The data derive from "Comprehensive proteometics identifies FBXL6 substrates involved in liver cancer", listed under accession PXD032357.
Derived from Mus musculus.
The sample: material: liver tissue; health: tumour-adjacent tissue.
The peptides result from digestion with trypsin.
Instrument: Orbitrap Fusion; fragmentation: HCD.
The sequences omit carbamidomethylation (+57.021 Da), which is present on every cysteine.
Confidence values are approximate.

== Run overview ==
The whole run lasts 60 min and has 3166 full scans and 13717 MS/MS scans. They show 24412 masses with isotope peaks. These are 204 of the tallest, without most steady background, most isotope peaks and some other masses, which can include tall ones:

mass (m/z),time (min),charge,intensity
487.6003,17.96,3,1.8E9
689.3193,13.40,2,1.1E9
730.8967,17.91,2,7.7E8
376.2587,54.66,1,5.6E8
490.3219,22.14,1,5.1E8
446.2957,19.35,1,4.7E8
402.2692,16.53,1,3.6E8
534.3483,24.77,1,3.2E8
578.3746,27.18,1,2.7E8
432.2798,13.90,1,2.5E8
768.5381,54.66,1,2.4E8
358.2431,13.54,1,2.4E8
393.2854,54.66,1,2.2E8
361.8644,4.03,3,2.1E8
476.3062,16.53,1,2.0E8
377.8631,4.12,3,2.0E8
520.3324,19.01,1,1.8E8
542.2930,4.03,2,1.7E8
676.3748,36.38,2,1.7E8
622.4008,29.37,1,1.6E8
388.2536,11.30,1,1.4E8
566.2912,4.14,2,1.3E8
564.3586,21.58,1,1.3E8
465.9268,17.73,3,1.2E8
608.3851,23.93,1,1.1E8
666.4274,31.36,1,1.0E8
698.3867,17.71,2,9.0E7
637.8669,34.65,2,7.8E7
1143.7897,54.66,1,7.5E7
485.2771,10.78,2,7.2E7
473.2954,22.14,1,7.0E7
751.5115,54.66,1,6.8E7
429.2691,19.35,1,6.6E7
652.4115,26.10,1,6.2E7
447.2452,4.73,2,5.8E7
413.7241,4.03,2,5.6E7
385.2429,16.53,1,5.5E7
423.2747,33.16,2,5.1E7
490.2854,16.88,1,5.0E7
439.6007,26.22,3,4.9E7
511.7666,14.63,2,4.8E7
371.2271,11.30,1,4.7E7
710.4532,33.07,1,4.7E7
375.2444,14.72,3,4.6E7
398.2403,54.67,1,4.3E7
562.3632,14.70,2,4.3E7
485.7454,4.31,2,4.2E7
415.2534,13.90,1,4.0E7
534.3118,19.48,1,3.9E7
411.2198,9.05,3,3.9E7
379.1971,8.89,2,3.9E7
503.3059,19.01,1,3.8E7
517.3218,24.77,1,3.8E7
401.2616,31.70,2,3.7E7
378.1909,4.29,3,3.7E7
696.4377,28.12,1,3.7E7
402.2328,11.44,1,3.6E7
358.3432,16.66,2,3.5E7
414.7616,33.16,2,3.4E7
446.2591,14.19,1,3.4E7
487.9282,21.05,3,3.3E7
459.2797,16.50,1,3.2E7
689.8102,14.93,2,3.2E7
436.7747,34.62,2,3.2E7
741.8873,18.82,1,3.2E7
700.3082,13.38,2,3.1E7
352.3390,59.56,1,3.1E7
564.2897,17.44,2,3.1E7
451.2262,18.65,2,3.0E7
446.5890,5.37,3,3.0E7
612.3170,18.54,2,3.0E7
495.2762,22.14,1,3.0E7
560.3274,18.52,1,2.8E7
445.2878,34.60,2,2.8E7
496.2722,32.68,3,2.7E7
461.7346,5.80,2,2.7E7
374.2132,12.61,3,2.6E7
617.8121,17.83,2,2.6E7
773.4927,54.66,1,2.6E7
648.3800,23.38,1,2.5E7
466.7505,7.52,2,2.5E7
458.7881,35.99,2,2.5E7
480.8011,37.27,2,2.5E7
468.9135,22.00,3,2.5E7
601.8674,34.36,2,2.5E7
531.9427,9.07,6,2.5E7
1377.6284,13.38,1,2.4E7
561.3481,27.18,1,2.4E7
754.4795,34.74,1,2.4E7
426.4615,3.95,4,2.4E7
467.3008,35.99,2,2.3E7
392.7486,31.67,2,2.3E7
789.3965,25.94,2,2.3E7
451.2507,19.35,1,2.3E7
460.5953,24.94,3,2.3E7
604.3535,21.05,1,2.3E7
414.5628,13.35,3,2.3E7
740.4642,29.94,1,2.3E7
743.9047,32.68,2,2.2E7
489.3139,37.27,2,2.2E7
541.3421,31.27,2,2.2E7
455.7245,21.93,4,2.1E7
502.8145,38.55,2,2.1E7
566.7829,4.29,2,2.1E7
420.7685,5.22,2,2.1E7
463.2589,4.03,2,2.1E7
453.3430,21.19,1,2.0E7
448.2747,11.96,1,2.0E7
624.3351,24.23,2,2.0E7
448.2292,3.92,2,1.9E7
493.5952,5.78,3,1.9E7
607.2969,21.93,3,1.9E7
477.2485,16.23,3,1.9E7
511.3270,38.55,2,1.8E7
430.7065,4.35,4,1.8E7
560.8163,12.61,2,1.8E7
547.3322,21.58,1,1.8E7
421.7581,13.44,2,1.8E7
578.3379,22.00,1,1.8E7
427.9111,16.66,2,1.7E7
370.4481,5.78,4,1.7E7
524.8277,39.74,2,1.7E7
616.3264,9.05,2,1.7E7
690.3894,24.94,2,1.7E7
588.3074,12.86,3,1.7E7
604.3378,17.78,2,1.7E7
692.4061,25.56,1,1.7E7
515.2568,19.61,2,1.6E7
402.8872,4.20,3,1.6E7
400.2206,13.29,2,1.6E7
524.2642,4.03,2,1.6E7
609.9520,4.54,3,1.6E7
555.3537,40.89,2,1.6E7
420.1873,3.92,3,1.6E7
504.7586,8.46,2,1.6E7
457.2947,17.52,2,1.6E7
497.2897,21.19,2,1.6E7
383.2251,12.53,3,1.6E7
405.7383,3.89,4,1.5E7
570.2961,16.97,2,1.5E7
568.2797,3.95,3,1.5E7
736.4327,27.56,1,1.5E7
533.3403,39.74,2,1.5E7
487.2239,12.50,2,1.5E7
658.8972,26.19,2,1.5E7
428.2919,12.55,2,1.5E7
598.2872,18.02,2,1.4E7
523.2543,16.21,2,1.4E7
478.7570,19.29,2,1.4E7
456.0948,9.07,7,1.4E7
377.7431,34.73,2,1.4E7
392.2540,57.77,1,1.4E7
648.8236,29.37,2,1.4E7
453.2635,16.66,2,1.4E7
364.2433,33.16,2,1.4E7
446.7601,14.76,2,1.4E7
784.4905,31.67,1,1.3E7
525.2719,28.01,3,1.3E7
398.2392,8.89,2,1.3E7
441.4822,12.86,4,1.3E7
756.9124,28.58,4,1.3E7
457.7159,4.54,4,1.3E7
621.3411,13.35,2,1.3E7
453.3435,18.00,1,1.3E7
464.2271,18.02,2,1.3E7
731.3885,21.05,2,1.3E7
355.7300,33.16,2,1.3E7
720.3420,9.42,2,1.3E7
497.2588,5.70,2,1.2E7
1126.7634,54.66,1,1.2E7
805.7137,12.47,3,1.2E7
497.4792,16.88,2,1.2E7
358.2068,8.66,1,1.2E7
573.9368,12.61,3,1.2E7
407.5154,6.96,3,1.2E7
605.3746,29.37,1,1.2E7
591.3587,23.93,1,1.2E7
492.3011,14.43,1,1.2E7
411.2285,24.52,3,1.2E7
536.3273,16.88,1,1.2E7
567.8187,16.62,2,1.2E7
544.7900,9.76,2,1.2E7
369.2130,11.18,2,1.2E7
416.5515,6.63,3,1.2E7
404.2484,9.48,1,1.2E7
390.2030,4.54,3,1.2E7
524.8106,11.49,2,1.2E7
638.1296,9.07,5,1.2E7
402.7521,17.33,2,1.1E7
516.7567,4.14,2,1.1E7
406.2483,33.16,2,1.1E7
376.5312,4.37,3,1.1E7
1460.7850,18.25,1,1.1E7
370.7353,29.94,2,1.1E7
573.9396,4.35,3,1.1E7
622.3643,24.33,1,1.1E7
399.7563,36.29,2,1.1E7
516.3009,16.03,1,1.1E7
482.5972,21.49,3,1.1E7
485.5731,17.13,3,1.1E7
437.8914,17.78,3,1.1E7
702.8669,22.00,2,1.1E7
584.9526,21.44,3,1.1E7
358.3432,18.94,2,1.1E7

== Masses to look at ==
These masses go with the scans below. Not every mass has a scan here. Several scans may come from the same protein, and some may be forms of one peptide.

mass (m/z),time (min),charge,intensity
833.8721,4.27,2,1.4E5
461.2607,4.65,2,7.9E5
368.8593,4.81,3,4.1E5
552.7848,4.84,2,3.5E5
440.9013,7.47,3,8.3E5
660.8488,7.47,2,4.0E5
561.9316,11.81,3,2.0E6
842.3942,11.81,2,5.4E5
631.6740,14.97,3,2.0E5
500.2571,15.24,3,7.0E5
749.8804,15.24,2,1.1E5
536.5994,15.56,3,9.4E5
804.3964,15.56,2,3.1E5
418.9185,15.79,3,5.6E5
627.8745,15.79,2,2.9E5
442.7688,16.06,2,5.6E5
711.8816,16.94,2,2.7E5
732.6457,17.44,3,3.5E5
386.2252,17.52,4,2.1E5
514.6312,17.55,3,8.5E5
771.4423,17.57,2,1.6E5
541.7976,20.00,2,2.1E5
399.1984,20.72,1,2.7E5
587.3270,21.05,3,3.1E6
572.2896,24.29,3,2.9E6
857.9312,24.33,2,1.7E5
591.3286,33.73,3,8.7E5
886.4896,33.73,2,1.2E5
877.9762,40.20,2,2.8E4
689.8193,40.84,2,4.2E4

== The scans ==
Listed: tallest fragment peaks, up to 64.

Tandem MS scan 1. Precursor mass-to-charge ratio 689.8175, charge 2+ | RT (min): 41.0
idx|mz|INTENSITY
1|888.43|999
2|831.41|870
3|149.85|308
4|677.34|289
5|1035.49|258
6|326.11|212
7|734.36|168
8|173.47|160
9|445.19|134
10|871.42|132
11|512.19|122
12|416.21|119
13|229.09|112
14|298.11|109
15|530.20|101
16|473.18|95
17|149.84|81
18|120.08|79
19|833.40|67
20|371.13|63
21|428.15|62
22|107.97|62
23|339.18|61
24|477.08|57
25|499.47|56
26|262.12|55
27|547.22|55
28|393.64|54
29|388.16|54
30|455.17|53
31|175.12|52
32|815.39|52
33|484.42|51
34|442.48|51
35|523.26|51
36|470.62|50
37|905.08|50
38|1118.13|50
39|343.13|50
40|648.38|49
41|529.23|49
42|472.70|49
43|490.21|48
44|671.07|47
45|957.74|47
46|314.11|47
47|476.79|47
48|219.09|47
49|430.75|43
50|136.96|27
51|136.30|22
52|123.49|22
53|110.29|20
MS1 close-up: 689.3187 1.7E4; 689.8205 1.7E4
Ion assignments: no ion series assigned
Top candidate: no reliable match
A peptide near this m/z would explain some peaks: GGGGNFGPGPGSNFR [z=2] - y1 at 175.12 | b4 at 229.09 | b6 at 490.21 | y4 at 523.26 | b7 at 547.22 | y6 at 677.34 | y7 at 734.36 | y8 at 831.41 | y9 at 888.43

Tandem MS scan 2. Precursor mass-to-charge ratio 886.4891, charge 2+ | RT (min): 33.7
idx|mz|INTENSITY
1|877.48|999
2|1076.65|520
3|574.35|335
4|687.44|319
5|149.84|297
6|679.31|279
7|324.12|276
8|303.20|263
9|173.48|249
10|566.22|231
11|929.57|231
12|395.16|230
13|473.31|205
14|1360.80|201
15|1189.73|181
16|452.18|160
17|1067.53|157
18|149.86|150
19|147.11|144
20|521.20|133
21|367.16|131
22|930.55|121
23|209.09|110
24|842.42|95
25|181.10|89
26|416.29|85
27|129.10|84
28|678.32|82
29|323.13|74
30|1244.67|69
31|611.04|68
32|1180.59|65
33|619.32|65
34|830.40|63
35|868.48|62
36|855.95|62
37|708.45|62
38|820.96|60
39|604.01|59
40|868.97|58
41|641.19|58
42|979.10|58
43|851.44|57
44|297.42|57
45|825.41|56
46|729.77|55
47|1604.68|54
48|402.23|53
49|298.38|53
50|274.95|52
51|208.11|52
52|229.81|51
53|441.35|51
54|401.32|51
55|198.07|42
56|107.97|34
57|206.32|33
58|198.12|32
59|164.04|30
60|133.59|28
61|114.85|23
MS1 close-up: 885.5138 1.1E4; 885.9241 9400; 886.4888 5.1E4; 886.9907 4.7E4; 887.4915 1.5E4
Ion assignments: y1 +K at 147.11 | y3 +GV at 303.20 | y4 +L at 416.29 | y5 +G at 473.31 | y6 +T at 574.35 | y7 +I at 687.44 | y8 +K[+114.0429] at 929.57 | y9 +F at 1076.65 | y10 +I at 1189.73 | y12 +GN at 1360.80 | y1-H2O at 129.10 | b2-H2O at 208.11 | b2-NH3 at 209.09 | b3-H2O at 323.13 | b3-NH3 at 324.12 | b4-NH3 at 395.16 | b5-NH3 at 452.18 | b6-NH3 at 566.22 | b7-H2O at 678.32 | b7-NH3 at 679.31 | b9-H2O at 1067.53 | a2 at 198.12 | precursor-H2O²⁺ at 877.48
Top candidate: QPDAGNIFK[+114.0429]ITGLGVK (prob. 99%)
Protein: Regucalcin (Rgn, Q64374)

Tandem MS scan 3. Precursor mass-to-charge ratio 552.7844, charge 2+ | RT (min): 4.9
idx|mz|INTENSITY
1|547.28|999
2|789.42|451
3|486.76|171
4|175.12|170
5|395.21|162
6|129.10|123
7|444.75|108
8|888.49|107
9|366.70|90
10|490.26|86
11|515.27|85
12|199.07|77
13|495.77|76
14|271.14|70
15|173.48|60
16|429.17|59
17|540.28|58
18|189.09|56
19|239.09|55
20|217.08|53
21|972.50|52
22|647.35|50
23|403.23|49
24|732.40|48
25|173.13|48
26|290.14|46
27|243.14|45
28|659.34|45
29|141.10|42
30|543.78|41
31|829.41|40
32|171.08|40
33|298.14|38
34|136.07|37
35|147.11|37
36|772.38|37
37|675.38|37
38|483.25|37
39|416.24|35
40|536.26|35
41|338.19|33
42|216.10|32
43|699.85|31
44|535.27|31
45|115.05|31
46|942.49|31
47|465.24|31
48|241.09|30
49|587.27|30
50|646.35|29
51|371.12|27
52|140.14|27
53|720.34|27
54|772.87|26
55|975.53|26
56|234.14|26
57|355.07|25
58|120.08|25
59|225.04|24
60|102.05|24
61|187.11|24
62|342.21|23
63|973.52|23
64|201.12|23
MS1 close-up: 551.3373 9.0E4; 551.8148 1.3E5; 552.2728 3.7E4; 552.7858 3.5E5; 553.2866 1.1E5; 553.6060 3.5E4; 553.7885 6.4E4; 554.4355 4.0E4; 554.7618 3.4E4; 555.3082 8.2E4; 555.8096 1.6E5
Ion assignments: y1 +R at 175.12 | y2 +D at 290.14 | y3 +L at 403.23 | y4 +S at 490.26 | y5 +G at 547.28 | y6 +K[+114.0429] at 789.42 | y6²⁺ at 395.21 | y7 +V at 888.49 | y7²⁺ at 444.75 | b2 +ES at 217.08 | b2-H2O at 199.07 | b3-H2O at 298.14 | b4-H2O at 540.28 | a1 at 102.05 | a2 at 189.09 | precursor-H2O²⁺ at 543.78 | int. SL-CO at 173.13 | int. SV at 187.11 | int. SL at 201.12 | int. VK[+114.0429] at 342.21
Top candidate: ESVK[+114.0429]GSLDR (prob. 99%)
Protein: DCN1-like protein 1 (Dcun1d1, Q9QZ73)

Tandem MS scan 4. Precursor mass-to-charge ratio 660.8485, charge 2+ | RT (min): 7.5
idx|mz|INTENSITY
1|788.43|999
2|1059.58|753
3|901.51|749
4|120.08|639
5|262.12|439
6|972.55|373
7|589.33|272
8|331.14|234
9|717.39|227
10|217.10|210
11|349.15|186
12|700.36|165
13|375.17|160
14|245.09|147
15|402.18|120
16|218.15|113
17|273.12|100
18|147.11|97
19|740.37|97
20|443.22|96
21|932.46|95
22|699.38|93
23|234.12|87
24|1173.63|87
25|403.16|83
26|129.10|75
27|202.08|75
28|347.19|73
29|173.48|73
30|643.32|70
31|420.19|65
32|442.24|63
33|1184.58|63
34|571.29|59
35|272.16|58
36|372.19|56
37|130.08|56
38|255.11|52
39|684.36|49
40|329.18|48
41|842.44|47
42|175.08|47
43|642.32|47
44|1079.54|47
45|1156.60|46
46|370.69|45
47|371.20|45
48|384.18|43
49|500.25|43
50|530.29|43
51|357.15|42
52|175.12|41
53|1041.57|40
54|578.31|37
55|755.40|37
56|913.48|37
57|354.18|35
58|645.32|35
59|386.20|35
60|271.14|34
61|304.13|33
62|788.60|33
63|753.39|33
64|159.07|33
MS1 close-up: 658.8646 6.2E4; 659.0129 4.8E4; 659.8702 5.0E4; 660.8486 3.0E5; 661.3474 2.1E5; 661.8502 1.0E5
Ion assignments: y1 +K at 147.11 | y2 +A at 218.15 | y3 +E at 347.19 | y4 +K[+114.0429] at 589.33 | y5 +Q at 717.39 | y6 +A at 788.43 | y7 +L at 901.51 | y8 +A at 972.55 | y9 +S at 1059.58 | y9²⁺ at 530.29 | y10 +N at 1173.63 | b2 +FN at 262.12 | b3 +S at 349.15 | b4 +A at 420.19 | y1-H2O at 129.10 | y1-NH3 at 130.08 | y3-H2O at 329.18 | y5-H2O at 699.38 | y5-NH3 at 700.36 | y6-NH3²⁺ at 386.20 | y9-H2O at 1041.57 | y10-H2O²⁺ at 578.31 | b2-NH3 at 245.09 | b3-H2O at 331.14 | b4-H2O at 402.18 | b4-NH3 at 403.16 | a2 at 234.12 | int. SA at 159.07 | int. NS at 202.08 | int. NSA-H2O at 255.11 | int. SAL at 272.16 | int. NSA at 273.12 | int. K[+114.0429]E-H2O at 354.18 | int. K[+114.0429]E at 372.19 | int. AQK[+114.0429] at 442.24 | int. K[+114.0429]EA at 443.22 | int. QK[+114.0429]E at 500.25 | imm F at 120.08
Top candidate: FNSALAQK[+114.0429]EAK (prob. 99%)
Protein: Integral membrane protein 2B (Itm2b, O89051)

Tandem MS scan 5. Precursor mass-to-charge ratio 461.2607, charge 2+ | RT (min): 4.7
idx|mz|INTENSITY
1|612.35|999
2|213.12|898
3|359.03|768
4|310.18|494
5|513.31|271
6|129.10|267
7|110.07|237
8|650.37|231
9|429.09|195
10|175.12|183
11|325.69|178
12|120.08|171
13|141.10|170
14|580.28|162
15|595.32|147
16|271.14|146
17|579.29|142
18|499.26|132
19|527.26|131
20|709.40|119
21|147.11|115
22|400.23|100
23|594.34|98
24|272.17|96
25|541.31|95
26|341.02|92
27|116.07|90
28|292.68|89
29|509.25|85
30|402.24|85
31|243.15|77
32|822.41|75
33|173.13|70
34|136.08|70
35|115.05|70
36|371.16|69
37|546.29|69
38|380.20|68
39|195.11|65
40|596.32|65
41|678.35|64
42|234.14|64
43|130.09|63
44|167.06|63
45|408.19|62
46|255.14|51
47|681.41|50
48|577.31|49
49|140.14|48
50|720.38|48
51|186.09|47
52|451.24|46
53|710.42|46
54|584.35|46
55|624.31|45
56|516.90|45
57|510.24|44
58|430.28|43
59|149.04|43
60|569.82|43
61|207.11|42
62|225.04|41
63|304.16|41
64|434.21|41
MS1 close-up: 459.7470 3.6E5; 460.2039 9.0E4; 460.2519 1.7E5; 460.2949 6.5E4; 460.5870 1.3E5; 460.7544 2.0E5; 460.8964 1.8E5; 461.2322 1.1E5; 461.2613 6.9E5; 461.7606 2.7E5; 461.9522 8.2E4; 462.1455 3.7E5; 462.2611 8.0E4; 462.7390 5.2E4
Ion assignments: y1 +P at 116.07 | y2 +P at 213.12 | y3 +P at 310.18 | b4 at 541.31 | b5 +A at 612.35 | b6 +P at 709.40 | y2-H2O at 195.11 | b5-H2O at 594.34 | b5-NH3 at 595.32 | a4 at 513.31 | a5 at 584.35 | a6 at 681.41 | int. K[+114.0429]GQA at 499.26
Top candidate: LK[+114.0429]GQAPPP (prob. 99%)
Protein: Intercellular adhesion molecule 1 (Icam1, P13597)

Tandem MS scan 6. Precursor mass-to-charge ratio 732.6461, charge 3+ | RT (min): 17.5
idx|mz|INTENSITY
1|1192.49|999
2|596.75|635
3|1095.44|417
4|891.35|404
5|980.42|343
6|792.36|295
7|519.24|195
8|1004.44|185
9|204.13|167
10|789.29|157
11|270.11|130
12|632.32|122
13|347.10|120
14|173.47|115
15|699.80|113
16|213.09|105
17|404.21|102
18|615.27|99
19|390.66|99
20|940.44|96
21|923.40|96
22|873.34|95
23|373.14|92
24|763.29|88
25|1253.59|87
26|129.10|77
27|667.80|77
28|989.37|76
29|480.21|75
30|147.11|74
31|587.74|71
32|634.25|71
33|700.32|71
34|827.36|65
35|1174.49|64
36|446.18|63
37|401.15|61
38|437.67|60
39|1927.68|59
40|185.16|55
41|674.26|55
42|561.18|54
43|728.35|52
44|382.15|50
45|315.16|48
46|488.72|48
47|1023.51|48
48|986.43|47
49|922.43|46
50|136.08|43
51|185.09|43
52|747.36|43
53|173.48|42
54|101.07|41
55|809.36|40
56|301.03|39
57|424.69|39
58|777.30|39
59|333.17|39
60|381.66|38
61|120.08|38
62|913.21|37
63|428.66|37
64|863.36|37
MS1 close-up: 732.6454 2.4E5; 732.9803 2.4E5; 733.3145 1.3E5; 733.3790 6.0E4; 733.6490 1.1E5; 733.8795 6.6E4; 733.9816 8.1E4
Ion assignments: y1 +K at 147.11 | y2 +G at 204.13 | y3 +E at 333.17 | y4 +A at 404.21 | y5 +D at 519.24 | y6 +I at 632.32 | y7 +C at 792.36 | y8 +M at 923.40 | y9 +G at 980.42 | y10 +D at 1095.44 | y11 +P at 1192.49 | y11²⁺ at 596.75 | b4 at 634.25 | b5 +E at 763.29 | b5²⁺ at 382.15 | b6 +Q at 891.35 | b6²⁺ at 446.18 | b7 +I at 1004.44 | y1-H2O at 129.10 | y3-H2O at 315.16 | y11-H2O at 1174.49 | y11-H2O²⁺ at 587.74 | b2-CH4SO at 213.09 | b5-H2O²⁺ at 373.14 | b6-CH4SO at 827.36 | b6-H2O at 873.34 | b6-NH3²⁺ at 437.67 | b7-CH4SO at 940.44 | b7-H2O at 986.43 | a6 at 863.36 | int. PDG at 270.11 | int. PDGM at 401.15 | int. PDGMC at 561.18 | int. K[+114.0429]DEQ at 615.27 | int. PDGMCI at 674.26 | imm Q at 101.07
Top candidate: M[+15.9949]EK[+114.0429]DEQIPDGMCIDAEGK (prob. 99%)
Protein: Regucalcin (Rgn, Q64374)

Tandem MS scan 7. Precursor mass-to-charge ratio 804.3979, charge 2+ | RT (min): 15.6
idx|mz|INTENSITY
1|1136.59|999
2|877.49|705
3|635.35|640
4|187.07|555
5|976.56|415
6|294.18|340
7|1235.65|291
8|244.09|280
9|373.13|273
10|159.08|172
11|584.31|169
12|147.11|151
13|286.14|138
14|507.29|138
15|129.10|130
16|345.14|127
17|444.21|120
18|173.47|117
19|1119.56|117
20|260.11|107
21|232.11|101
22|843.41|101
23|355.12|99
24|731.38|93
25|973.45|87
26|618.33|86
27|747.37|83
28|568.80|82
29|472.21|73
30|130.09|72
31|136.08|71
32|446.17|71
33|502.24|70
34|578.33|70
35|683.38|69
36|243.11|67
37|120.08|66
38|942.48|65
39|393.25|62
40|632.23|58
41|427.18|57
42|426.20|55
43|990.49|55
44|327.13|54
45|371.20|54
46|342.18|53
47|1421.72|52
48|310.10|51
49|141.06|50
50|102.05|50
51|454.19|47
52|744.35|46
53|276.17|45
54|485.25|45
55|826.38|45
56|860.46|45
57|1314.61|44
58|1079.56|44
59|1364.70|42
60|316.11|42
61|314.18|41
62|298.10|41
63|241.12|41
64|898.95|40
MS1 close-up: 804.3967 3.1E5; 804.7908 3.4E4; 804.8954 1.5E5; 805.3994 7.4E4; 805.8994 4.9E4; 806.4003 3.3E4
Ion assignments: y1 +K at 147.11 | y2 +F at 294.18 | y3 +V at 393.25 | y4 +N at 507.29 | y5 +A at 578.33 | y6 +G at 635.35 | y7 +K[+114.0429] at 877.49 | y8 +V at 976.56 | y9 +C at 1136.59 | y9²⁺ at 568.80 | y10 +V at 1235.65 | y10²⁺ at 618.33 | y11 +E at 1364.70 | y12 +G at 1421.72 | b2 +GE at 187.07 | b3 +G at 244.09 | b4 +E at 373.13 | b5 +V at 472.21 | b6 +C at 632.23 | b8 +VK[+114.0429] at 973.45 | b12 at 1314.61 | y1-H2O at 129.10 | y1-NH3 at 130.09 | y2-H2O at 276.17 | y7-NH3 at 860.46 | y9-NH3 at 1119.56 | b4-H2O at 355.12 | b5-H2O at 454.19 | a2 at 159.08 | a4 at 345.14 | a5 at 444.21 | int. VC-CO at 232.11 | int. GAN at 243.11 | int. VC at 260.11 | int. GEV at 286.14 | int. EGE-H2O at 298.10 | int. EGE at 316.11 | int. GANV at 342.18 | int. K[+114.0429]GA at 371.20 | int. GEVC at 446.17 | int. K[+114.0429]GAN at 485.25 | int. CVK[+114.0429] at 502.24 | imm E at 102.05 | imm F at 120.08
Top candidate: GEGEVCVK[+114.0429]GANVFK (prob. 99%)
Protein: Long-chain-fatty-acid--CoA ligase 1 (Acsl1, P41216)

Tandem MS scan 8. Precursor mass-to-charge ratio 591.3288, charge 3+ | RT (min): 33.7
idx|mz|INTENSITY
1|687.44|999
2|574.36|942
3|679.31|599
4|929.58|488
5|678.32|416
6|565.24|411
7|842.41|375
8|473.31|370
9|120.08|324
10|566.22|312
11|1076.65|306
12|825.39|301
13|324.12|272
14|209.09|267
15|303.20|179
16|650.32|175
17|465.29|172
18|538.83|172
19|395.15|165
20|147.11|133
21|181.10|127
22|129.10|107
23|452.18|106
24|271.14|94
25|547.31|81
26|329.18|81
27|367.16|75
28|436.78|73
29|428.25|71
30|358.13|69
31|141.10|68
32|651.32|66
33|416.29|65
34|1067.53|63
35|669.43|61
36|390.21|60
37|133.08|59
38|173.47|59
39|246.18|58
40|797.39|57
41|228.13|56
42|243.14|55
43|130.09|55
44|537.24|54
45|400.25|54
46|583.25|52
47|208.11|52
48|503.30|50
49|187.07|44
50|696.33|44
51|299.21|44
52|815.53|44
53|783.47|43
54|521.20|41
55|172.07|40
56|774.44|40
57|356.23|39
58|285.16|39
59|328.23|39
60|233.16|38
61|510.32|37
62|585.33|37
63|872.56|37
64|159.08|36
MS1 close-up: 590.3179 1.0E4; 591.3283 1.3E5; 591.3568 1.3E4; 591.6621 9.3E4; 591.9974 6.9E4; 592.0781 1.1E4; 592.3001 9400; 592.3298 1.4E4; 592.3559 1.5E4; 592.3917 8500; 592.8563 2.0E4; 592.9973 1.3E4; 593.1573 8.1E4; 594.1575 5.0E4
Same neutral mass as scan 2, in a different charge state and at about the same time. The peaks in common include that scan's y1, y3, y4, y5, y6, y7, y8 and y9.
Ion assignments: y1 +K at 147.11 | y2 +V at 246.18 | y3 +G at 303.20 | y4 +L at 416.29 | y5 +G at 473.31 | y6 +T at 574.36 | y7 +I at 687.44 | y8 +K[+114.0429] at 929.58 | y8²⁺ at 465.29 | y9 +F at 1076.65 | y9²⁺ at 538.83 | b6 at 583.25 | b7 +I at 696.33 | y1-H2O at 129.10 | y1-NH3 at 130.09 | y7-H2O at 669.43 | b2-H2O at 208.11 | b2-NH3 at 209.09 | b3-NH3 at 324.12 | b4-NH3 at 395.15 | b5-NH3 at 452.18 | b6-H2O at 565.24 | b6-NH3 at 566.22 | b7-H2O at 678.32 | b7-NH3 at 679.31 | b8-H2O at 825.39 | b9-H2O at 1067.53 | precursor-H2O³⁺ at 585.33 | int. TG at 159.08 | int. GN at 172.07 | int. DA at 187.07 | int. NI at 228.13 | int. GNI at 285.16 | int. K[+114.0429]I-CO at 328.23 | int. TGLG at 329.18 | int. K[+114.0429]I at 356.23 | int. DAGN at 358.13 | int. FK[+114.0429] at 390.21 | int. IFK[+114.0429] at 503.30 | imm F at 120.08
Top candidate: QPDAGNIFK[+114.0429]ITGLGVK (prob. 99%)
Protein: Regucalcin (Rgn, Q64374)

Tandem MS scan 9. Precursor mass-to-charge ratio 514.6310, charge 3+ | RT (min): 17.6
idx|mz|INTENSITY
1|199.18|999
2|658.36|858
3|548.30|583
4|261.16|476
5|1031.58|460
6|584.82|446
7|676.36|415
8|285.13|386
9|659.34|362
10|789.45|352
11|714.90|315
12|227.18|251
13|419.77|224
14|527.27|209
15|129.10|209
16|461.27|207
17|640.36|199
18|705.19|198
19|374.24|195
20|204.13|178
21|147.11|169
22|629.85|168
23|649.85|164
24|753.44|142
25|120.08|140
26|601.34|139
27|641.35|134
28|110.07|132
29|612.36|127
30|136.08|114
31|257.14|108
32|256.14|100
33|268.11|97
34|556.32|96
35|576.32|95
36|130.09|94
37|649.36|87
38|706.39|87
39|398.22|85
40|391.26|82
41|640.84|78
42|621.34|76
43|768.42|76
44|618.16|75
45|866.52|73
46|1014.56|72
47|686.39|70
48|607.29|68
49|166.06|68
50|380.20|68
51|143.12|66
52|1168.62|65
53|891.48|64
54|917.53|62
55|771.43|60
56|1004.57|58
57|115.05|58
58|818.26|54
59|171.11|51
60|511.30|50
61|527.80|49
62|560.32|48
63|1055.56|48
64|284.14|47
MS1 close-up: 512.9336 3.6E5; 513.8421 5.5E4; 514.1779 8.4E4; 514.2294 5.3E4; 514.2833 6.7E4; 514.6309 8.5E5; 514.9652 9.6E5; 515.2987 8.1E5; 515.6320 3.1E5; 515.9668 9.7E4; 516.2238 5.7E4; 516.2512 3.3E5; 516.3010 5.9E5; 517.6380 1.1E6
Ion assignments: y1 +K at 147.11 | y2 +G at 204.13 | y3 +G at 261.16 | y5 +SL at 461.27 | y6 +S at 548.30 | y7 +Q at 676.36 | y8 +I at 789.45 | y9 +K[+114.0429] at 1031.58 | y11²⁺ +FH at 658.36 | y12²⁺ +I at 714.90 | b2 +LI at 227.18 | b3 +F at 374.24 | b4 +H at 511.30 | b5 +K[+114.0429] at 753.44 | b6 +I at 866.52 | b9²⁺ +QSS at 584.82 | y1-H2O at 129.10 | y1-NH3 at 130.09 | y7-NH3 at 659.34 | y8-H2O at 771.43 | y9-NH3 at 1014.56 | y11-H2O²⁺ at 649.36 | y11-NH3²⁺ at 649.85 | y12-NH3²⁺ at 706.39 | b9-NH3²⁺ at 576.32 | a2 at 199.18 | int. GG at 115.05 | int. LG-CO at 143.12 | int. LG at 171.11 | int. FH-CO at 257.14 | int. FH at 285.13 | int. HK[+114.0429] at 380.20 | int. IFH at 398.22 | int. FHK[+114.0429] at 527.27 | int. IFHK[+114.0429] at 640.36 | imm H at 110.07 | imm F at 120.08
Top candidate: LIFHK[+114.0429]IQSSLGGK (prob. 99%)
Protein: Long-chain-fatty-acid--CoA ligase 1 (Acsl1, P41216)

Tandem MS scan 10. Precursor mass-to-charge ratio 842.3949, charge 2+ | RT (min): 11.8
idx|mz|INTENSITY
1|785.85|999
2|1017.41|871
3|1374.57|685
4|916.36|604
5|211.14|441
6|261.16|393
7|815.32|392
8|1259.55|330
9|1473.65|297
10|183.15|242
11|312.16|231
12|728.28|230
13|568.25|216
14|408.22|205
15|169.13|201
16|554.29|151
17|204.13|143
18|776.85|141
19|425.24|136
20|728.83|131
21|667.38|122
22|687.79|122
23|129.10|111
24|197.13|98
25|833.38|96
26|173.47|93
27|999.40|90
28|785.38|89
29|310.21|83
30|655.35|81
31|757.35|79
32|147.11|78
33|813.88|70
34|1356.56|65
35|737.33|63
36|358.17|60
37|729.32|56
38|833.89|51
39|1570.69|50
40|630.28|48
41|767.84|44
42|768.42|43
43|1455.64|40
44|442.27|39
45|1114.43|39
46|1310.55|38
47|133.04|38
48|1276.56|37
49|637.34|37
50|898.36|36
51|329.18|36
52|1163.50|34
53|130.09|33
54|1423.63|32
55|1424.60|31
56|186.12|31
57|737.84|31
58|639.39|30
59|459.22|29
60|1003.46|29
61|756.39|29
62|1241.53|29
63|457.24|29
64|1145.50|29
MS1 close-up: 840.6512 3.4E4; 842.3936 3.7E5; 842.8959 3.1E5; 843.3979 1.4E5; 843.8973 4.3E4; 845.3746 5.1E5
Ion assignments: y1 +K at 147.11 | y2 +G at 204.13 | y3 +G at 261.16 | y4 +F at 408.22 | y5 +C at 568.25 | y6 +C at 728.28 | y7 +S at 815.32 | y8 +T at 916.36 | y9 +T at 1017.41 | y10 +K[+114.0429] at 1259.55 | y10²⁺ at 630.28 | y11 +D at 1374.57 | y11²⁺ at 687.79 | y12 +V at 1473.65 | y12²⁺ at 737.33 | y13 +P at 1570.69 | y13²⁺ at 785.85 | b2 +LP at 211.14 | b3 +V at 310.21 | b4 +D at 425.24 | b5 +K[+114.0429] at 667.38 | b6 +T at 768.42 | b10 at 1276.56 | b11 +F at 1423.63 | y1-H2O at 129.10 | y1-NH3 at 130.09 | y2-H2O at 186.12 | y8-H2O at 898.36 | y9-H2O at 999.40 | y10-H2O at 1241.53 | y11-H2O at 1356.56 | y12-H2O at 1455.64 | y13-H2O²⁺ at 776.85 | a2 at 183.15 | int. PV-CO at 169.13 | int. PV at 197.13 | int. PVD at 312.16 | int. DK[+114.0429] at 358.17 | int. VDK[+114.0429] at 457.24 | int. DK[+114.0429]T at 459.22 | int. PVDK[+114.0429] at 554.29 | int. PVDK[+114.0429]T at 655.35 | int. PVDK[+114.0429]TT at 756.39 | imm C(cam) at 133.04
Top candidate: LPVDK[+114.0429]TTSCCFGGK (prob. 99%)
Protein: Regucalcin (Rgn, Q64374)

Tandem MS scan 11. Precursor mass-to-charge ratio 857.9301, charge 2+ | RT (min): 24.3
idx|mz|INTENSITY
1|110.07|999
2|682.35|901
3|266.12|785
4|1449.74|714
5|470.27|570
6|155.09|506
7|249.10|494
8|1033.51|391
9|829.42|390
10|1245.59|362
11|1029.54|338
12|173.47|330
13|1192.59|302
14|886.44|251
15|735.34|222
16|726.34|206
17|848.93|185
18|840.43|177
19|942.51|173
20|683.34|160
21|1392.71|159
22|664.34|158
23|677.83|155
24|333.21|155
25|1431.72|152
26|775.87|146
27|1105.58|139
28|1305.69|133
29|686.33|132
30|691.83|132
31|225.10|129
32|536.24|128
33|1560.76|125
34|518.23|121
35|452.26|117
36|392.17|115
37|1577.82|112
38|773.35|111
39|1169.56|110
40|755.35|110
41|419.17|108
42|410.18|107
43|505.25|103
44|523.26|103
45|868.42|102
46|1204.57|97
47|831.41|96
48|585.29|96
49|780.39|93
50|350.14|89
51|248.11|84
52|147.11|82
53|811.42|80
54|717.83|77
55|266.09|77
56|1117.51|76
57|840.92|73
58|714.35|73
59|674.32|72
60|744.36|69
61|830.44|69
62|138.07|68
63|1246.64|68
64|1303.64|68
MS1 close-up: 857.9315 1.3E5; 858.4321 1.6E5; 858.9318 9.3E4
Ion assignments: y1 +K at 147.11 | y3 +SV at 333.21 | y4 +H at 470.27 | y5 +D at 585.29 | y6 +P at 682.35 | y7 +F at 829.42 | y8 +L at 942.51 | y9 +S at 1029.54 | y10 +Y at 1192.59 | y11 +L at 1305.69 | y12 +S at 1392.71 | y13 +G at 1449.74 | b2 +HQ at 266.12 | b4 +GS at 410.18 | b5 +L at 523.26 | b6 +Y at 686.33 | b7 +S at 773.35 | b8 +L at 886.44 | b9 +F at 1033.51 | b11 +PD at 1245.59 | b12²⁺ +H at 691.83 | b13²⁺ +S at 735.34 | y4-H2O at 452.26 | y6-H2O at 664.34 | y7-H2O at 811.42 | y13-H2O at 1431.72 | y14-NH3 at 1560.76 | y14-H2O²⁺ at 780.39 | b2-H2O at 248.11 | b2-NH3 at 249.10 | b4-H2O at 392.17 | b5-H2O at 505.25 | b7-H2O at 755.35 | b8-H2O at 868.42 | b13-H2O²⁺ at 726.34 | b14-H2O²⁺ at 775.87 | precursor-H2O²⁺ at 848.93 | int. HS at 225.10 | int. PDH at 350.14 | int. PDHSV at 536.24 | imm H at 110.07
Top candidate: HQGSLYSLFPDHSVK (prob. 99%)
Protein: Regucalcin (Rgn, Q64374)

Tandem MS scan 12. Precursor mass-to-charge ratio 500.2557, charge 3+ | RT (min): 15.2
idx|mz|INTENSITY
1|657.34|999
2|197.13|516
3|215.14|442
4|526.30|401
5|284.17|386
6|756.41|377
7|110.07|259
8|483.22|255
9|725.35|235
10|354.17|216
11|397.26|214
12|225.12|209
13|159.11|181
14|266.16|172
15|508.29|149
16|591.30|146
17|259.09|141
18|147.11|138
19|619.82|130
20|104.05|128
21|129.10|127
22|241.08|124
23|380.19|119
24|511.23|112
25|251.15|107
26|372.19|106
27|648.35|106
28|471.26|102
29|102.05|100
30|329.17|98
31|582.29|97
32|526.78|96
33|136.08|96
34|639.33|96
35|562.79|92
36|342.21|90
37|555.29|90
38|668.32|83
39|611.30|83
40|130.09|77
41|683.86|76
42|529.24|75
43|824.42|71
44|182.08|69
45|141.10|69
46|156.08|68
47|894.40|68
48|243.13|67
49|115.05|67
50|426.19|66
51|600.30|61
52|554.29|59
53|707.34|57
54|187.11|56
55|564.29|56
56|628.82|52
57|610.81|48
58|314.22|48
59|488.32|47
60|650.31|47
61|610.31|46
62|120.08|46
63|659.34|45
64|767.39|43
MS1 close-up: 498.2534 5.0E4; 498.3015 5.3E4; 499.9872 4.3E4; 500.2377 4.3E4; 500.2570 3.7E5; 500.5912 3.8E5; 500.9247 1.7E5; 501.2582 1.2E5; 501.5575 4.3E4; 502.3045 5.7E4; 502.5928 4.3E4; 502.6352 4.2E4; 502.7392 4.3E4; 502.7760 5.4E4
Ion assignments: y1 +K at 147.11 | y2 +H at 284.17 | y3 +L at 397.26 | y4 +E at 526.30 | y5 +M at 657.34 | y5²⁺ at 329.17 | y6 +V at 756.41 | y8²⁺ +EK[+114.0429] at 564.29 | y9²⁺ +E at 628.82 | b2 +EL at 243.13 | b5²⁺ +EEK[+114.0429] at 372.19 | y1-H2O at 129.10 | y1-NH3 at 130.09 | y2-H2O at 266.16 | y4-H2O at 508.29 | y5-H2O at 639.33 | y8-H2O²⁺ at 555.29 | y9-H2O²⁺ at 619.82 | b2-H2O at 225.12 | b3-H2O at 354.17 | b5-H2O at 725.35 | b6-H2O at 824.42 | a1 at 102.05 | a2 at 215.14 | int. EE-H2O at 241.08 | int. LH at 251.15 | int. EE at 259.09 | int. K[+114.0429]V-CO at 314.22 | int. K[+114.0429]V at 342.21 | int. ELH at 380.19 | int. MELH at 511.23 | imm M at 104.05 | imm H at 110.07
Top candidate: ELEEK[+114.0429]VMELHK (prob. 99%)
Protein: Protein 4.1 (Epb41, P48193)

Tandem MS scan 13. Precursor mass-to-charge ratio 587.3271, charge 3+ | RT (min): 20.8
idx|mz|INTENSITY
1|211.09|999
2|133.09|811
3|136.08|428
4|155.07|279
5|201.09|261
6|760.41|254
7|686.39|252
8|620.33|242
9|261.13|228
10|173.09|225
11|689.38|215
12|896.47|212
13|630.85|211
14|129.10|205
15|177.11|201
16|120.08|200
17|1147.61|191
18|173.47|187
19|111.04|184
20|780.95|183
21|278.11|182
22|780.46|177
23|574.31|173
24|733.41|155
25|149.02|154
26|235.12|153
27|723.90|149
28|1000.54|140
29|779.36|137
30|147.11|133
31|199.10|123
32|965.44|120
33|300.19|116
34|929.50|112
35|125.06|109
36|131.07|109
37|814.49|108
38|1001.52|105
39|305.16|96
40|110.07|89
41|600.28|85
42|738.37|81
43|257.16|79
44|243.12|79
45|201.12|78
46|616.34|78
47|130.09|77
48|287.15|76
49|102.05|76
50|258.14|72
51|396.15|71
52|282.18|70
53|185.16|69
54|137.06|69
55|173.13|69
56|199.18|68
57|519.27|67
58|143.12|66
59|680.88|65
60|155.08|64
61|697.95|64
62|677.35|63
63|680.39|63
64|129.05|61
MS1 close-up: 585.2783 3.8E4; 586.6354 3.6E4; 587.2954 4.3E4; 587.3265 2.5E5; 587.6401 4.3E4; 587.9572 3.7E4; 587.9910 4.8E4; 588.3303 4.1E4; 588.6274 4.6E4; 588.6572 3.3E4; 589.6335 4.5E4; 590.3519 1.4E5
Ion assignments: y1 +K at 147.11 | y5 at 686.39 | y6 +K at 814.49 | y7 +D at 929.50 | y8 +A at 1000.54 | y9 +F at 1147.61 | y9²⁺ at 574.31 | y10²⁺ +I at 630.85 | y11²⁺ +V at 680.39 | y12²⁺ +S at 723.90 | y13²⁺ +L at 780.46 | b2 +AE at 201.09 | b7 at 760.41 | y1-H2O at 129.10 | y1-NH3 at 130.09 | y2-NH3 at 201.12 | a2 at 173.09 | int. LSV-H2O at 282.18 | int. LSV at 300.19 | imm E at 102.05 | imm F at 120.08
Top candidate: AELSVIFADKPEK[+114.0429]AK (prob. 98%)
Protein: Long-chain-fatty-acid--CoA ligase 1 (Acsl1, P41216)

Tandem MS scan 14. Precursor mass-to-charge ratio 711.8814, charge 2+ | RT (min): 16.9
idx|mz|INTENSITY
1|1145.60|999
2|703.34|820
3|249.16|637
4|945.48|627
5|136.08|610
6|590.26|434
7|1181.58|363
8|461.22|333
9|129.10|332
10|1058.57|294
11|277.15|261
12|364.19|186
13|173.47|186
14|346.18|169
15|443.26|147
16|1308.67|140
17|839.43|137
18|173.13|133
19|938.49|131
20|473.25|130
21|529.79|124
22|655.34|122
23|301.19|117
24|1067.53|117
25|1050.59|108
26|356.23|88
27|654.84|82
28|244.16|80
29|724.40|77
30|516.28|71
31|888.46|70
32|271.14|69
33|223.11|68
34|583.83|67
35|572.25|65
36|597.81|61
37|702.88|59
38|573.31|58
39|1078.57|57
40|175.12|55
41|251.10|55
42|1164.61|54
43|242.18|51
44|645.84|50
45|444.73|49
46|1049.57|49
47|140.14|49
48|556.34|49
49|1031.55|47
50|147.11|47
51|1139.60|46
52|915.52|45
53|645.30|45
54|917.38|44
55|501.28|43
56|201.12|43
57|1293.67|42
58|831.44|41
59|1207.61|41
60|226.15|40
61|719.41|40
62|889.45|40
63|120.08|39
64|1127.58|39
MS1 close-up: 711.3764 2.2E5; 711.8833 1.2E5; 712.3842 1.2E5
Ion assignments: y1 +R at 175.12 | y6 at 724.40 | y7 +D at 839.43 | y8 +V at 938.49 | y9 +E at 1067.53 | y10 +N at 1181.58 | y11²⁺ +K at 655.34 | b2 +IK at 242.18 | b3 +N at 356.23 | precursor-H2O²⁺ at 702.88 | imm F at 120.08
Top candidate: IKNEVDSTLTFR (prob. 90%)
Protein: Succinate dehydrogenase [ubiquinone] iron-sulfur subunit, mitochondrial (Sdhb, Q9CQA3)

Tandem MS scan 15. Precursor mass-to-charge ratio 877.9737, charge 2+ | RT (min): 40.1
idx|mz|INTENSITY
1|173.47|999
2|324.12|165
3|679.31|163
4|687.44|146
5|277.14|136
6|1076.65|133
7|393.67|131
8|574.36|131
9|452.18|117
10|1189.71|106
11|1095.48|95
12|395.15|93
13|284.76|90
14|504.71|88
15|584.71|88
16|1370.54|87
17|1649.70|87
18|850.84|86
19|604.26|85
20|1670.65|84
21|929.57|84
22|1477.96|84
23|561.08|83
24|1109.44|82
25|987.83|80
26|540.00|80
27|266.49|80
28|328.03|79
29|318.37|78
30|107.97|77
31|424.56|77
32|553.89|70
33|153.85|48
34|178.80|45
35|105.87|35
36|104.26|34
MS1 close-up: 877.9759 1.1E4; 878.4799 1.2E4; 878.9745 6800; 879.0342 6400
Against scan 2, this peptide measures about 17.03 Da lighter. Recurring here: scan 2's y6, y7, y8, y9 and y10.
Ion assignments: y6 at 574.36 | y7 +I at 687.44 | y8 +K[+114.0429] at 929.57 | y9 +F at 1076.65 | y10 +I at 1189.71 | b3 +[-17.0265]-QPD at 324.12 | b4 +A at 395.15 | b5 +G at 452.18 | b7 +NI at 679.31
Top candidate: [-17.0265]-QPDAGNIFK[+114.0429]ITGLGVK (prob. 99%)
Protein: Regucalcin (Rgn, Q64374)

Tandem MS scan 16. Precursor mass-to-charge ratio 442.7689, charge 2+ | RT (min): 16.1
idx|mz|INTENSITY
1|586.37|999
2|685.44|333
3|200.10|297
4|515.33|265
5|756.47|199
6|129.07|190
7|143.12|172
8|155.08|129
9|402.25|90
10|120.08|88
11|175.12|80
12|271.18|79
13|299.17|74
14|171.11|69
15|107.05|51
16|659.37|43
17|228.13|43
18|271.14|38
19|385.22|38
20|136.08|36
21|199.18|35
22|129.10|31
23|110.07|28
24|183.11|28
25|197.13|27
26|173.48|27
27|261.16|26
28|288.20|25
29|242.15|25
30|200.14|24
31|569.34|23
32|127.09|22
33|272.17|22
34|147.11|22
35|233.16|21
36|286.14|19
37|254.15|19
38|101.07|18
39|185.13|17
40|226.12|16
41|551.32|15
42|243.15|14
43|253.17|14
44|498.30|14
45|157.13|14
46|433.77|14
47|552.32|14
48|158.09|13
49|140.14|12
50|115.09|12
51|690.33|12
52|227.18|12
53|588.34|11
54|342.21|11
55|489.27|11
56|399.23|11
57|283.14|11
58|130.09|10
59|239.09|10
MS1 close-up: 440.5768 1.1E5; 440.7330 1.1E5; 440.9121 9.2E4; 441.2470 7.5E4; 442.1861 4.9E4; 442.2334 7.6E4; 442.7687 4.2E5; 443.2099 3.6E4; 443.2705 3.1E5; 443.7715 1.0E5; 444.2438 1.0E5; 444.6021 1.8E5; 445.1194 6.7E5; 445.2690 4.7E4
Ion assignments: y1 +R at 175.12 | y2 +I at 288.20 | y3 +N at 402.25 | y4 +L at 515.33 | y5 +A at 586.37 | y6 +V at 685.44 | y7 +A at 756.47 | b2 +GA at 129.07 | b3 +A at 200.10 | b4 +V at 299.17 | y1-NH3 at 158.09 | y2-NH3 at 271.18 | y3-NH3 at 385.22 | y4-NH3 at 498.30 | y5-NH3 at 569.34 | a2 at 101.07 | precursor-H2O²⁺ at 433.77 | int. AV-CO at 143.12 | int. AL-CO at 157.13 | int. AV at 171.11 | int. AL at 185.13 | int. LN-CO at 200.14 | int. LN at 228.13 | int. AAV at 242.15
Top candidate: GAAVALNIR (prob. 99%)
Protein: UDP-glucuronosyltransferase 2B17 (Ugt2b17, P17717)

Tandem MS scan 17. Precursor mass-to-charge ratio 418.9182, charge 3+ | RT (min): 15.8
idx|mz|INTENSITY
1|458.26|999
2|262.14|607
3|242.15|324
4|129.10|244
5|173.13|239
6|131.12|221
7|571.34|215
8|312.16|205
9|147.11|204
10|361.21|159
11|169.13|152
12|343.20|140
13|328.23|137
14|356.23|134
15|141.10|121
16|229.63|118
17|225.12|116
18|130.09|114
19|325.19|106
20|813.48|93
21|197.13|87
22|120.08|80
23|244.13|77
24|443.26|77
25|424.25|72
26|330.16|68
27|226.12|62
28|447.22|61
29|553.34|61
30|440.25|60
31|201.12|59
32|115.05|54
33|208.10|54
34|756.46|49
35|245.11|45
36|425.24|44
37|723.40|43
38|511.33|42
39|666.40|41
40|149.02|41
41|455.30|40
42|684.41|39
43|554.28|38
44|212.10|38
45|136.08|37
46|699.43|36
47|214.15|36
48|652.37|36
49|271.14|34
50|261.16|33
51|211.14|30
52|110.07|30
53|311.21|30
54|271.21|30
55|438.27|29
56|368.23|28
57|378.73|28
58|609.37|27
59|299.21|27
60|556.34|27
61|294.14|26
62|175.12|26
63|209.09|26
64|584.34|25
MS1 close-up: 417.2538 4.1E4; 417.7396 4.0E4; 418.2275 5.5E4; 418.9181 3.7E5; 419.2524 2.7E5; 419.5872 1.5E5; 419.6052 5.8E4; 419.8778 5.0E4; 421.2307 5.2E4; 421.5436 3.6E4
Ion assignments: y1 +K at 147.11 | y2 +D at 262.14 | y3 +V at 361.21 | y4 +P at 458.26 | y4²⁺ at 229.63 | y5 +L at 571.34 | y6 +K[+114.0429] at 813.48 | b2 +LQ at 242.15 | b3 +T at 343.20 | y1-H2O at 129.10 | y1-NH3 at 130.09 | y2-H2O at 244.13 | y2-NH3 at 245.11 | y4-H2O at 440.25 | y5-H2O at 553.34 | b2-NH3 at 225.12 | b3-H2O at 325.19 | b4-H2O at 424.25 | b4-NH3 at 425.24 | b5-H2O at 666.40 | a2 at 214.15 | int. PV-CO at 169.13 | int. TV-CO at 173.13 | int. PV at 197.13 | int. TV at 201.12 | int. LP at 211.14 | int. PVD at 312.16 | int. K[+114.0429]L-CO at 328.23 | int. K[+114.0429]L at 356.23 | int. TVK[+114.0429] at 443.26 | int. VK[+114.0429]L at 455.30 | int. TVK[+114.0429]L at 556.34
Top candidate: LQTVK[+114.0429]LPVDK (prob. 99%)
Protein: Regucalcin (Rgn, Q64374)

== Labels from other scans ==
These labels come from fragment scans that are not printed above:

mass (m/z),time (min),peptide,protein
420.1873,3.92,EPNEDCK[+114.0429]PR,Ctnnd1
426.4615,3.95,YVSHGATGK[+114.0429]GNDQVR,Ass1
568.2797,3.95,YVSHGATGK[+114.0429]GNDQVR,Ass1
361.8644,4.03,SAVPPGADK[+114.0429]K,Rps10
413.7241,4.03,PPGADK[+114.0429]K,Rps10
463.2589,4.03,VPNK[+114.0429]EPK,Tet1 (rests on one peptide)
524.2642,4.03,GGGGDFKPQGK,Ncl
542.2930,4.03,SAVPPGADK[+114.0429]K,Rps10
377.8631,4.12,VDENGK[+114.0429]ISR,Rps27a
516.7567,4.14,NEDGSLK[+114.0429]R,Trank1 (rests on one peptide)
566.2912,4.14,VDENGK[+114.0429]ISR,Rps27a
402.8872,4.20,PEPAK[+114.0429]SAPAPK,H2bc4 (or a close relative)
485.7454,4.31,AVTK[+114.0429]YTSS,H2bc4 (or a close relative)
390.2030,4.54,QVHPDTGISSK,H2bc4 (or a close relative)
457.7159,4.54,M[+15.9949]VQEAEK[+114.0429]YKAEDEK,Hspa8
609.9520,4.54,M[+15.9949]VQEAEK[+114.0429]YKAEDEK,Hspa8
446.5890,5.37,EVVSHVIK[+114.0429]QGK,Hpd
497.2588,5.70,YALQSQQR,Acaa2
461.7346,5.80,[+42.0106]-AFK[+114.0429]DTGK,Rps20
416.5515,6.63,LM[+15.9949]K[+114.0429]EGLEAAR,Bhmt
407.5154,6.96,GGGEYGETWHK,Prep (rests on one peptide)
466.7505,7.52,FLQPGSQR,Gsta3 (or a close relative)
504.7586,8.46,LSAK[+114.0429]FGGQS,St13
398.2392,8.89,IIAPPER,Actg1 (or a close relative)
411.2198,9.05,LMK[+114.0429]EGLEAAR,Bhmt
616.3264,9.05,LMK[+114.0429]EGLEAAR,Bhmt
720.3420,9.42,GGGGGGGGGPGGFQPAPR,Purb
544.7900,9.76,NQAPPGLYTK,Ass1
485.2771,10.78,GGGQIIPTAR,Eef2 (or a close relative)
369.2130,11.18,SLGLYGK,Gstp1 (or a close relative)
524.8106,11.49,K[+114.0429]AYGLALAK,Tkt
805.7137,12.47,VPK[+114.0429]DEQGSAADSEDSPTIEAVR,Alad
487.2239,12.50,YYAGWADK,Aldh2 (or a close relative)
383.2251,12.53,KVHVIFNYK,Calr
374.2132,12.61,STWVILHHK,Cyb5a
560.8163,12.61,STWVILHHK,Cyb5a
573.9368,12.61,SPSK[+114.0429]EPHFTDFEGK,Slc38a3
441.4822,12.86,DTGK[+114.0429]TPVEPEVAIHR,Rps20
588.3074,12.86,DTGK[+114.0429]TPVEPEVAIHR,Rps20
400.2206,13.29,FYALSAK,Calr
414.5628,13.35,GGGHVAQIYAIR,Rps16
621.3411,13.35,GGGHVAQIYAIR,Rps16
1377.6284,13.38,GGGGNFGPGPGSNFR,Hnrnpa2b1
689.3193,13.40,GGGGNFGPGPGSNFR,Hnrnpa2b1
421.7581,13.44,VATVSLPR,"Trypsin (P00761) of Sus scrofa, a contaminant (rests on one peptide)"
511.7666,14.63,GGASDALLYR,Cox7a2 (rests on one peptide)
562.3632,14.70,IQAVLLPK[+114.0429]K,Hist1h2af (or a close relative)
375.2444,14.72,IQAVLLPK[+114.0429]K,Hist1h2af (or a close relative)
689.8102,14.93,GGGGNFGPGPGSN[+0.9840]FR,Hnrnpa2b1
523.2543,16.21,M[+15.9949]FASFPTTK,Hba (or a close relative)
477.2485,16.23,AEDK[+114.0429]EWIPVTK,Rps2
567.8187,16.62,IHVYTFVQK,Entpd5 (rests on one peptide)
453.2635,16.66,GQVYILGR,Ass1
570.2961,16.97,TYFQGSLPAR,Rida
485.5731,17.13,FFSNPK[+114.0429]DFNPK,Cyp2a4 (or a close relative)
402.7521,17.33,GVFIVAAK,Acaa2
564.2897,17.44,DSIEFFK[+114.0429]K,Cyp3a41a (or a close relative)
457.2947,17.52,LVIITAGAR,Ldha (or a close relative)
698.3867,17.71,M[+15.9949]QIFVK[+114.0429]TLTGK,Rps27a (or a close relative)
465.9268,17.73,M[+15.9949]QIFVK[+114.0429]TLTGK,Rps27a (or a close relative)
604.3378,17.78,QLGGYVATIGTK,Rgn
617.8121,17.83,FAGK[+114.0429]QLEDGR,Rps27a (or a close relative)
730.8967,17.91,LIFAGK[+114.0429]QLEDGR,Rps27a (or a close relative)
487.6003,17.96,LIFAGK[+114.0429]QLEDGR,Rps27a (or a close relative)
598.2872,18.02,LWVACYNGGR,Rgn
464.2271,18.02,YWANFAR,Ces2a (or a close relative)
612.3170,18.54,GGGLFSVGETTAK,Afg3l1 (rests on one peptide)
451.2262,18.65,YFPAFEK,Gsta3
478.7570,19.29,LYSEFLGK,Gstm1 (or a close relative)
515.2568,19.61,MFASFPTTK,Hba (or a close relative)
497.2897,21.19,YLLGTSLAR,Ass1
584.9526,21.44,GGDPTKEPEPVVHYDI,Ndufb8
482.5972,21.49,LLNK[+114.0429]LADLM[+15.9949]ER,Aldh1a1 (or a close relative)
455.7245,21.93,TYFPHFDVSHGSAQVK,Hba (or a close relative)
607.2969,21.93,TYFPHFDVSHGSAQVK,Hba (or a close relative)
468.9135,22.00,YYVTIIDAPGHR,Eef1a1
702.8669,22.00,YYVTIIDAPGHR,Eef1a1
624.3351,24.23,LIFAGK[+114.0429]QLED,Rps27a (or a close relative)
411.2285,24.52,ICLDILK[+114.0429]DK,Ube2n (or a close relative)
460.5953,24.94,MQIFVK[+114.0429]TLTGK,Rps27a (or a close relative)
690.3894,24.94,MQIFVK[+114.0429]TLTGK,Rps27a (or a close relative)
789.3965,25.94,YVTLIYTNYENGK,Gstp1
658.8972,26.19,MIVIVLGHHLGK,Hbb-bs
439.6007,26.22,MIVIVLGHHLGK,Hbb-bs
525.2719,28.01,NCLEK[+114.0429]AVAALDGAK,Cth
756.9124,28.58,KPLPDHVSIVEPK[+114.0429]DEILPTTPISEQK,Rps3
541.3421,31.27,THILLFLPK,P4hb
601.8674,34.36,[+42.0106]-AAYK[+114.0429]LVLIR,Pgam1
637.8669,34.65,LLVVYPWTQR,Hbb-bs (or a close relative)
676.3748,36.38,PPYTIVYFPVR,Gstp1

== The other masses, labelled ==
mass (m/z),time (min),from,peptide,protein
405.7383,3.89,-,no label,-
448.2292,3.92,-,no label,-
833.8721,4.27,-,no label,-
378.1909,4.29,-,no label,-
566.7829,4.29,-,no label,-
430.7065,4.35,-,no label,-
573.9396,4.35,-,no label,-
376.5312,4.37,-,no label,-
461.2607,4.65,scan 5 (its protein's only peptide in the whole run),LK[+114.0429]GQAPPP,Icam1 (rests on one peptide)
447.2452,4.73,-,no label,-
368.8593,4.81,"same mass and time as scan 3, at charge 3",ESVK[+114.0429]GSLDR,Dcun1d1
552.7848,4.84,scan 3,ESVK[+114.0429]GSLDR,Dcun1d1
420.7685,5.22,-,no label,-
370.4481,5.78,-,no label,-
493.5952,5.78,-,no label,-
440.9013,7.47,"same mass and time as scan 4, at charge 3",FNSALAQK[+114.0429]EAK,Itm2b
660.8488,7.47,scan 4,FNSALAQK[+114.0429]EAK,Itm2b
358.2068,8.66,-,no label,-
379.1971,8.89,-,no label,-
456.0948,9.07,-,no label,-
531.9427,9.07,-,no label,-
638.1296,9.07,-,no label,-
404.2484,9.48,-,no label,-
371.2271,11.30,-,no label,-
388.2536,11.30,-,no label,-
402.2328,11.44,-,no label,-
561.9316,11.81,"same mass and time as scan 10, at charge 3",LPVDK[+114.0429]TTSCCFGGK,Rgn
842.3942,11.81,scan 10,LPVDK[+114.0429]TTSCCFGGK,Rgn
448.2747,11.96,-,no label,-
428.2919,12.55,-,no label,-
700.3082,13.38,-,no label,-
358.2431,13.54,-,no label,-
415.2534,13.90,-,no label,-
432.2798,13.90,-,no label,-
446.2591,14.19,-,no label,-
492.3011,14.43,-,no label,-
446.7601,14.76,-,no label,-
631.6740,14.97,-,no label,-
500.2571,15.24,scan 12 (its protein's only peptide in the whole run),ELEEK[+114.0429]VMELHK,Epb41 (rests on one peptide)
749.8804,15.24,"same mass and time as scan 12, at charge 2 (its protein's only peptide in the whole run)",ELEEK[+114.0429]VMELHK,Epb41 (rests on one peptide)
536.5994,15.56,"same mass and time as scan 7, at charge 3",GEGEVCVK[+114.0429]GANVFK,Acsl1
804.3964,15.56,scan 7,GEGEVCVK[+114.0429]GANVFK,Acsl1
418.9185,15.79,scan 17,LQTVK[+114.0429]LPVDK,Rgn
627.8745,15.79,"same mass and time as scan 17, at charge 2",LQTVK[+114.0429]LPVDK,Rgn
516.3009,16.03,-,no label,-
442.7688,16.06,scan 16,GAAVALNIR,Ugt2b17
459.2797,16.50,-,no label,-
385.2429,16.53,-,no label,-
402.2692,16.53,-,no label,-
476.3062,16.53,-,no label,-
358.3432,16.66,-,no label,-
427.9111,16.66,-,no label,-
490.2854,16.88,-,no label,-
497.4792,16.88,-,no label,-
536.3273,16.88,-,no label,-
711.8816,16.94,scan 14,IKNEVDSTLTFR,Sdhb
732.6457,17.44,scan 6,M[+15.9949]EK[+114.0429]DEQIPDGMCIDAEGK,Rgn
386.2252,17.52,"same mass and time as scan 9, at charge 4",LIFHK[+114.0429]IQSSLGGK,Acsl1
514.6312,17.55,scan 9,LIFHK[+114.0429]IQSSLGGK,Acsl1
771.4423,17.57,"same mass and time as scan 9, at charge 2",LIFHK[+114.0429]IQSSLGGK,Acsl1
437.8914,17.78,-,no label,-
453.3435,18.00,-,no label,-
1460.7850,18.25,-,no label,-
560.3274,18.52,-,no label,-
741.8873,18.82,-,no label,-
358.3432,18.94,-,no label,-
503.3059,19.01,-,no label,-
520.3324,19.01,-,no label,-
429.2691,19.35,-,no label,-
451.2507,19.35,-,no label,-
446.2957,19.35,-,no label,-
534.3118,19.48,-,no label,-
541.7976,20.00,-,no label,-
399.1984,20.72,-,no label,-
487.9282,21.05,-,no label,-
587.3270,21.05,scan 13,AELSVIFADKPEK[+114.0429]AK,Acsl1
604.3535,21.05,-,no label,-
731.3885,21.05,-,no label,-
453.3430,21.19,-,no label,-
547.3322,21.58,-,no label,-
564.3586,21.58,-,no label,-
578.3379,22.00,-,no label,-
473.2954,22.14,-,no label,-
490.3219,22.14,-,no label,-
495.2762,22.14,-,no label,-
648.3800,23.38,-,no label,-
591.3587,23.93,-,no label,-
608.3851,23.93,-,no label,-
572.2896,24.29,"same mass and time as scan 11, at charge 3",HQGSLYSLFPDHSVK,Rgn
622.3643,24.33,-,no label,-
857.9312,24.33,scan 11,HQGSLYSLFPDHSVK,Rgn
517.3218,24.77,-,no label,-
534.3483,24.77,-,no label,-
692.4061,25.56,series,"probably a PEG-type polymer or detergent, in a series 44.026 Da apart in neutral mass",-
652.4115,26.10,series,"probably a PEG-type polymer or detergent, in a series 44.026 Da apart in neutral mass",-
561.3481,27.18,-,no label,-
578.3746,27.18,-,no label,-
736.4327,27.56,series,"probably a PEG-type polymer or detergent, in a series 44.026 Da apart in neutral mass",-
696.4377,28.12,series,"probably a PEG-type polymer or detergent, in a series 44.026 Da apart in neutral mass",-
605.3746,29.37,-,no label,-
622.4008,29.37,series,"probably a PEG-type polymer or detergent, in a series 44.026 Da apart in neutral mass",-
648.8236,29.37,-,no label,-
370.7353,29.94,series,"probably a PEG-type polymer or detergent, in a series 44.026 Da apart in neutral mass",-
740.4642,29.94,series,"probably a PEG-type polymer or detergent, in a series 44.026 Da apart in neutral mass",-
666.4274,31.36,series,"probably a PEG-type polymer or detergent, in a series 44.026 Da apart in neutral mass",-
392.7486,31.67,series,"probably a PEG-type polymer or detergent, in a series 44.026 Da apart in neutral mass",-
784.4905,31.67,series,"probably a PEG-type polymer or detergent, in a series 44.026 Da apart in neutral mass",-
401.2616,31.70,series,"probably a PEG-type polymer or detergent, in a series 44.026 Da apart in neutral mass",-
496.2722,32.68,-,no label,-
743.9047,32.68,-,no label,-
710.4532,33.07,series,"probably a PEG-type polymer or detergent, in a series 44.026 Da apart in neutral mass",-
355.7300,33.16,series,"probably a PEG-type polymer or detergent, in a series 44.026 Da apart in neutral mass",-
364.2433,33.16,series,"probably a PEG-type polymer or detergent, in a series 44.026 Da apart in neutral mass",-
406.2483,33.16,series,"probably a PEG-type polymer or detergent, in a series 44.026 Da apart in neutral mass",-
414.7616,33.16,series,"probably a PEG-type polymer or detergent, in a series 44.026 Da apart in neutral mass",-
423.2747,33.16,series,"probably a PEG-type polymer or detergent, in a series 44.026 Da apart in neutral mass",-
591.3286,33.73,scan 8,QPDAGNIFK[+114.0429]ITGLGVK,Rgn
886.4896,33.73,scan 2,QPDAGNIFK[+114.0429]ITGLGVK,Rgn
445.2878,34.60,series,"probably a PEG-type polymer or detergent, in a series 44.026 Da apart in neutral mass",-
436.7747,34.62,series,"probably a PEG-type polymer or detergent, in a series 44.026 Da apart in neutral mass",-
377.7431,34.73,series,"probably a PEG-type polymer or detergent, in a series 44.026 Da apart in neutral mass",-
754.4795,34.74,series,"probably a PEG-type polymer or detergent, in a series 44.026 Da apart in neutral mass",-
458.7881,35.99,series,"probably a PEG-type polymer or detergent, in a series 44.026 Da apart in neutral mass",-
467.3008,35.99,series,"probably a PEG-type polymer or detergent, in a series 44.026 Da apart in neutral mass",-
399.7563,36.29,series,"probably a PEG-type polymer or detergent, in a series 44.026 Da apart in neutral mass",-
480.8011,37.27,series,"probably a PEG-type polymer or detergent, in a series 44.026 Da apart in neutral mass",-
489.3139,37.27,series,"probably a PEG-type polymer or detergent, in a series 44.026 Da apart in neutral mass",-
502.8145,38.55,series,"probably a PEG-type polymer or detergent, in a series 44.026 Da apart in neutral mass",-
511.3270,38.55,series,"probably a PEG-type polymer or detergent, in a series 44.026 Da apart in neutral mass",-
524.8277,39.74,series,"probably a PEG-type polymer or detergent, in a series 44.026 Da apart in neutral mass",-
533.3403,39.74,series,"probably a PEG-type polymer or detergent, in a series 44.026 Da apart in neutral mass",-
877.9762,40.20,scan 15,[-17.0265]-QPDAGNIFK[+114.0429]ITGLGVK,Rgn
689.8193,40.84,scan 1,no label,-
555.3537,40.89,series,"probably a PEG-type polymer or detergent, in a series 44.026 Da apart in neutral mass",-
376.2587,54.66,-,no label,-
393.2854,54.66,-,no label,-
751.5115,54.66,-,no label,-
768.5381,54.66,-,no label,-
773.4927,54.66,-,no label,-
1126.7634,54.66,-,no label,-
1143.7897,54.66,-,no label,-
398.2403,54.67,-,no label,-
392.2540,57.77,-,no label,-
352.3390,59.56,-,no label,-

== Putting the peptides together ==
- Scans 2, 6, 8, 10, 11, 15 and 17: 5 peptides of Regucalcin (Rgn, Q64374). These scans cover residues 130-144, 196-213, 235-253 and 275-290 of its 299 residues.
- Scans 7, 9 and 13: 3 peptides of Long-chain-fatty-acid--CoA ligase 1 (Acsl1, P41216). These scans cover residues 194-208, 416-428 and 505-518 of its 699 residues.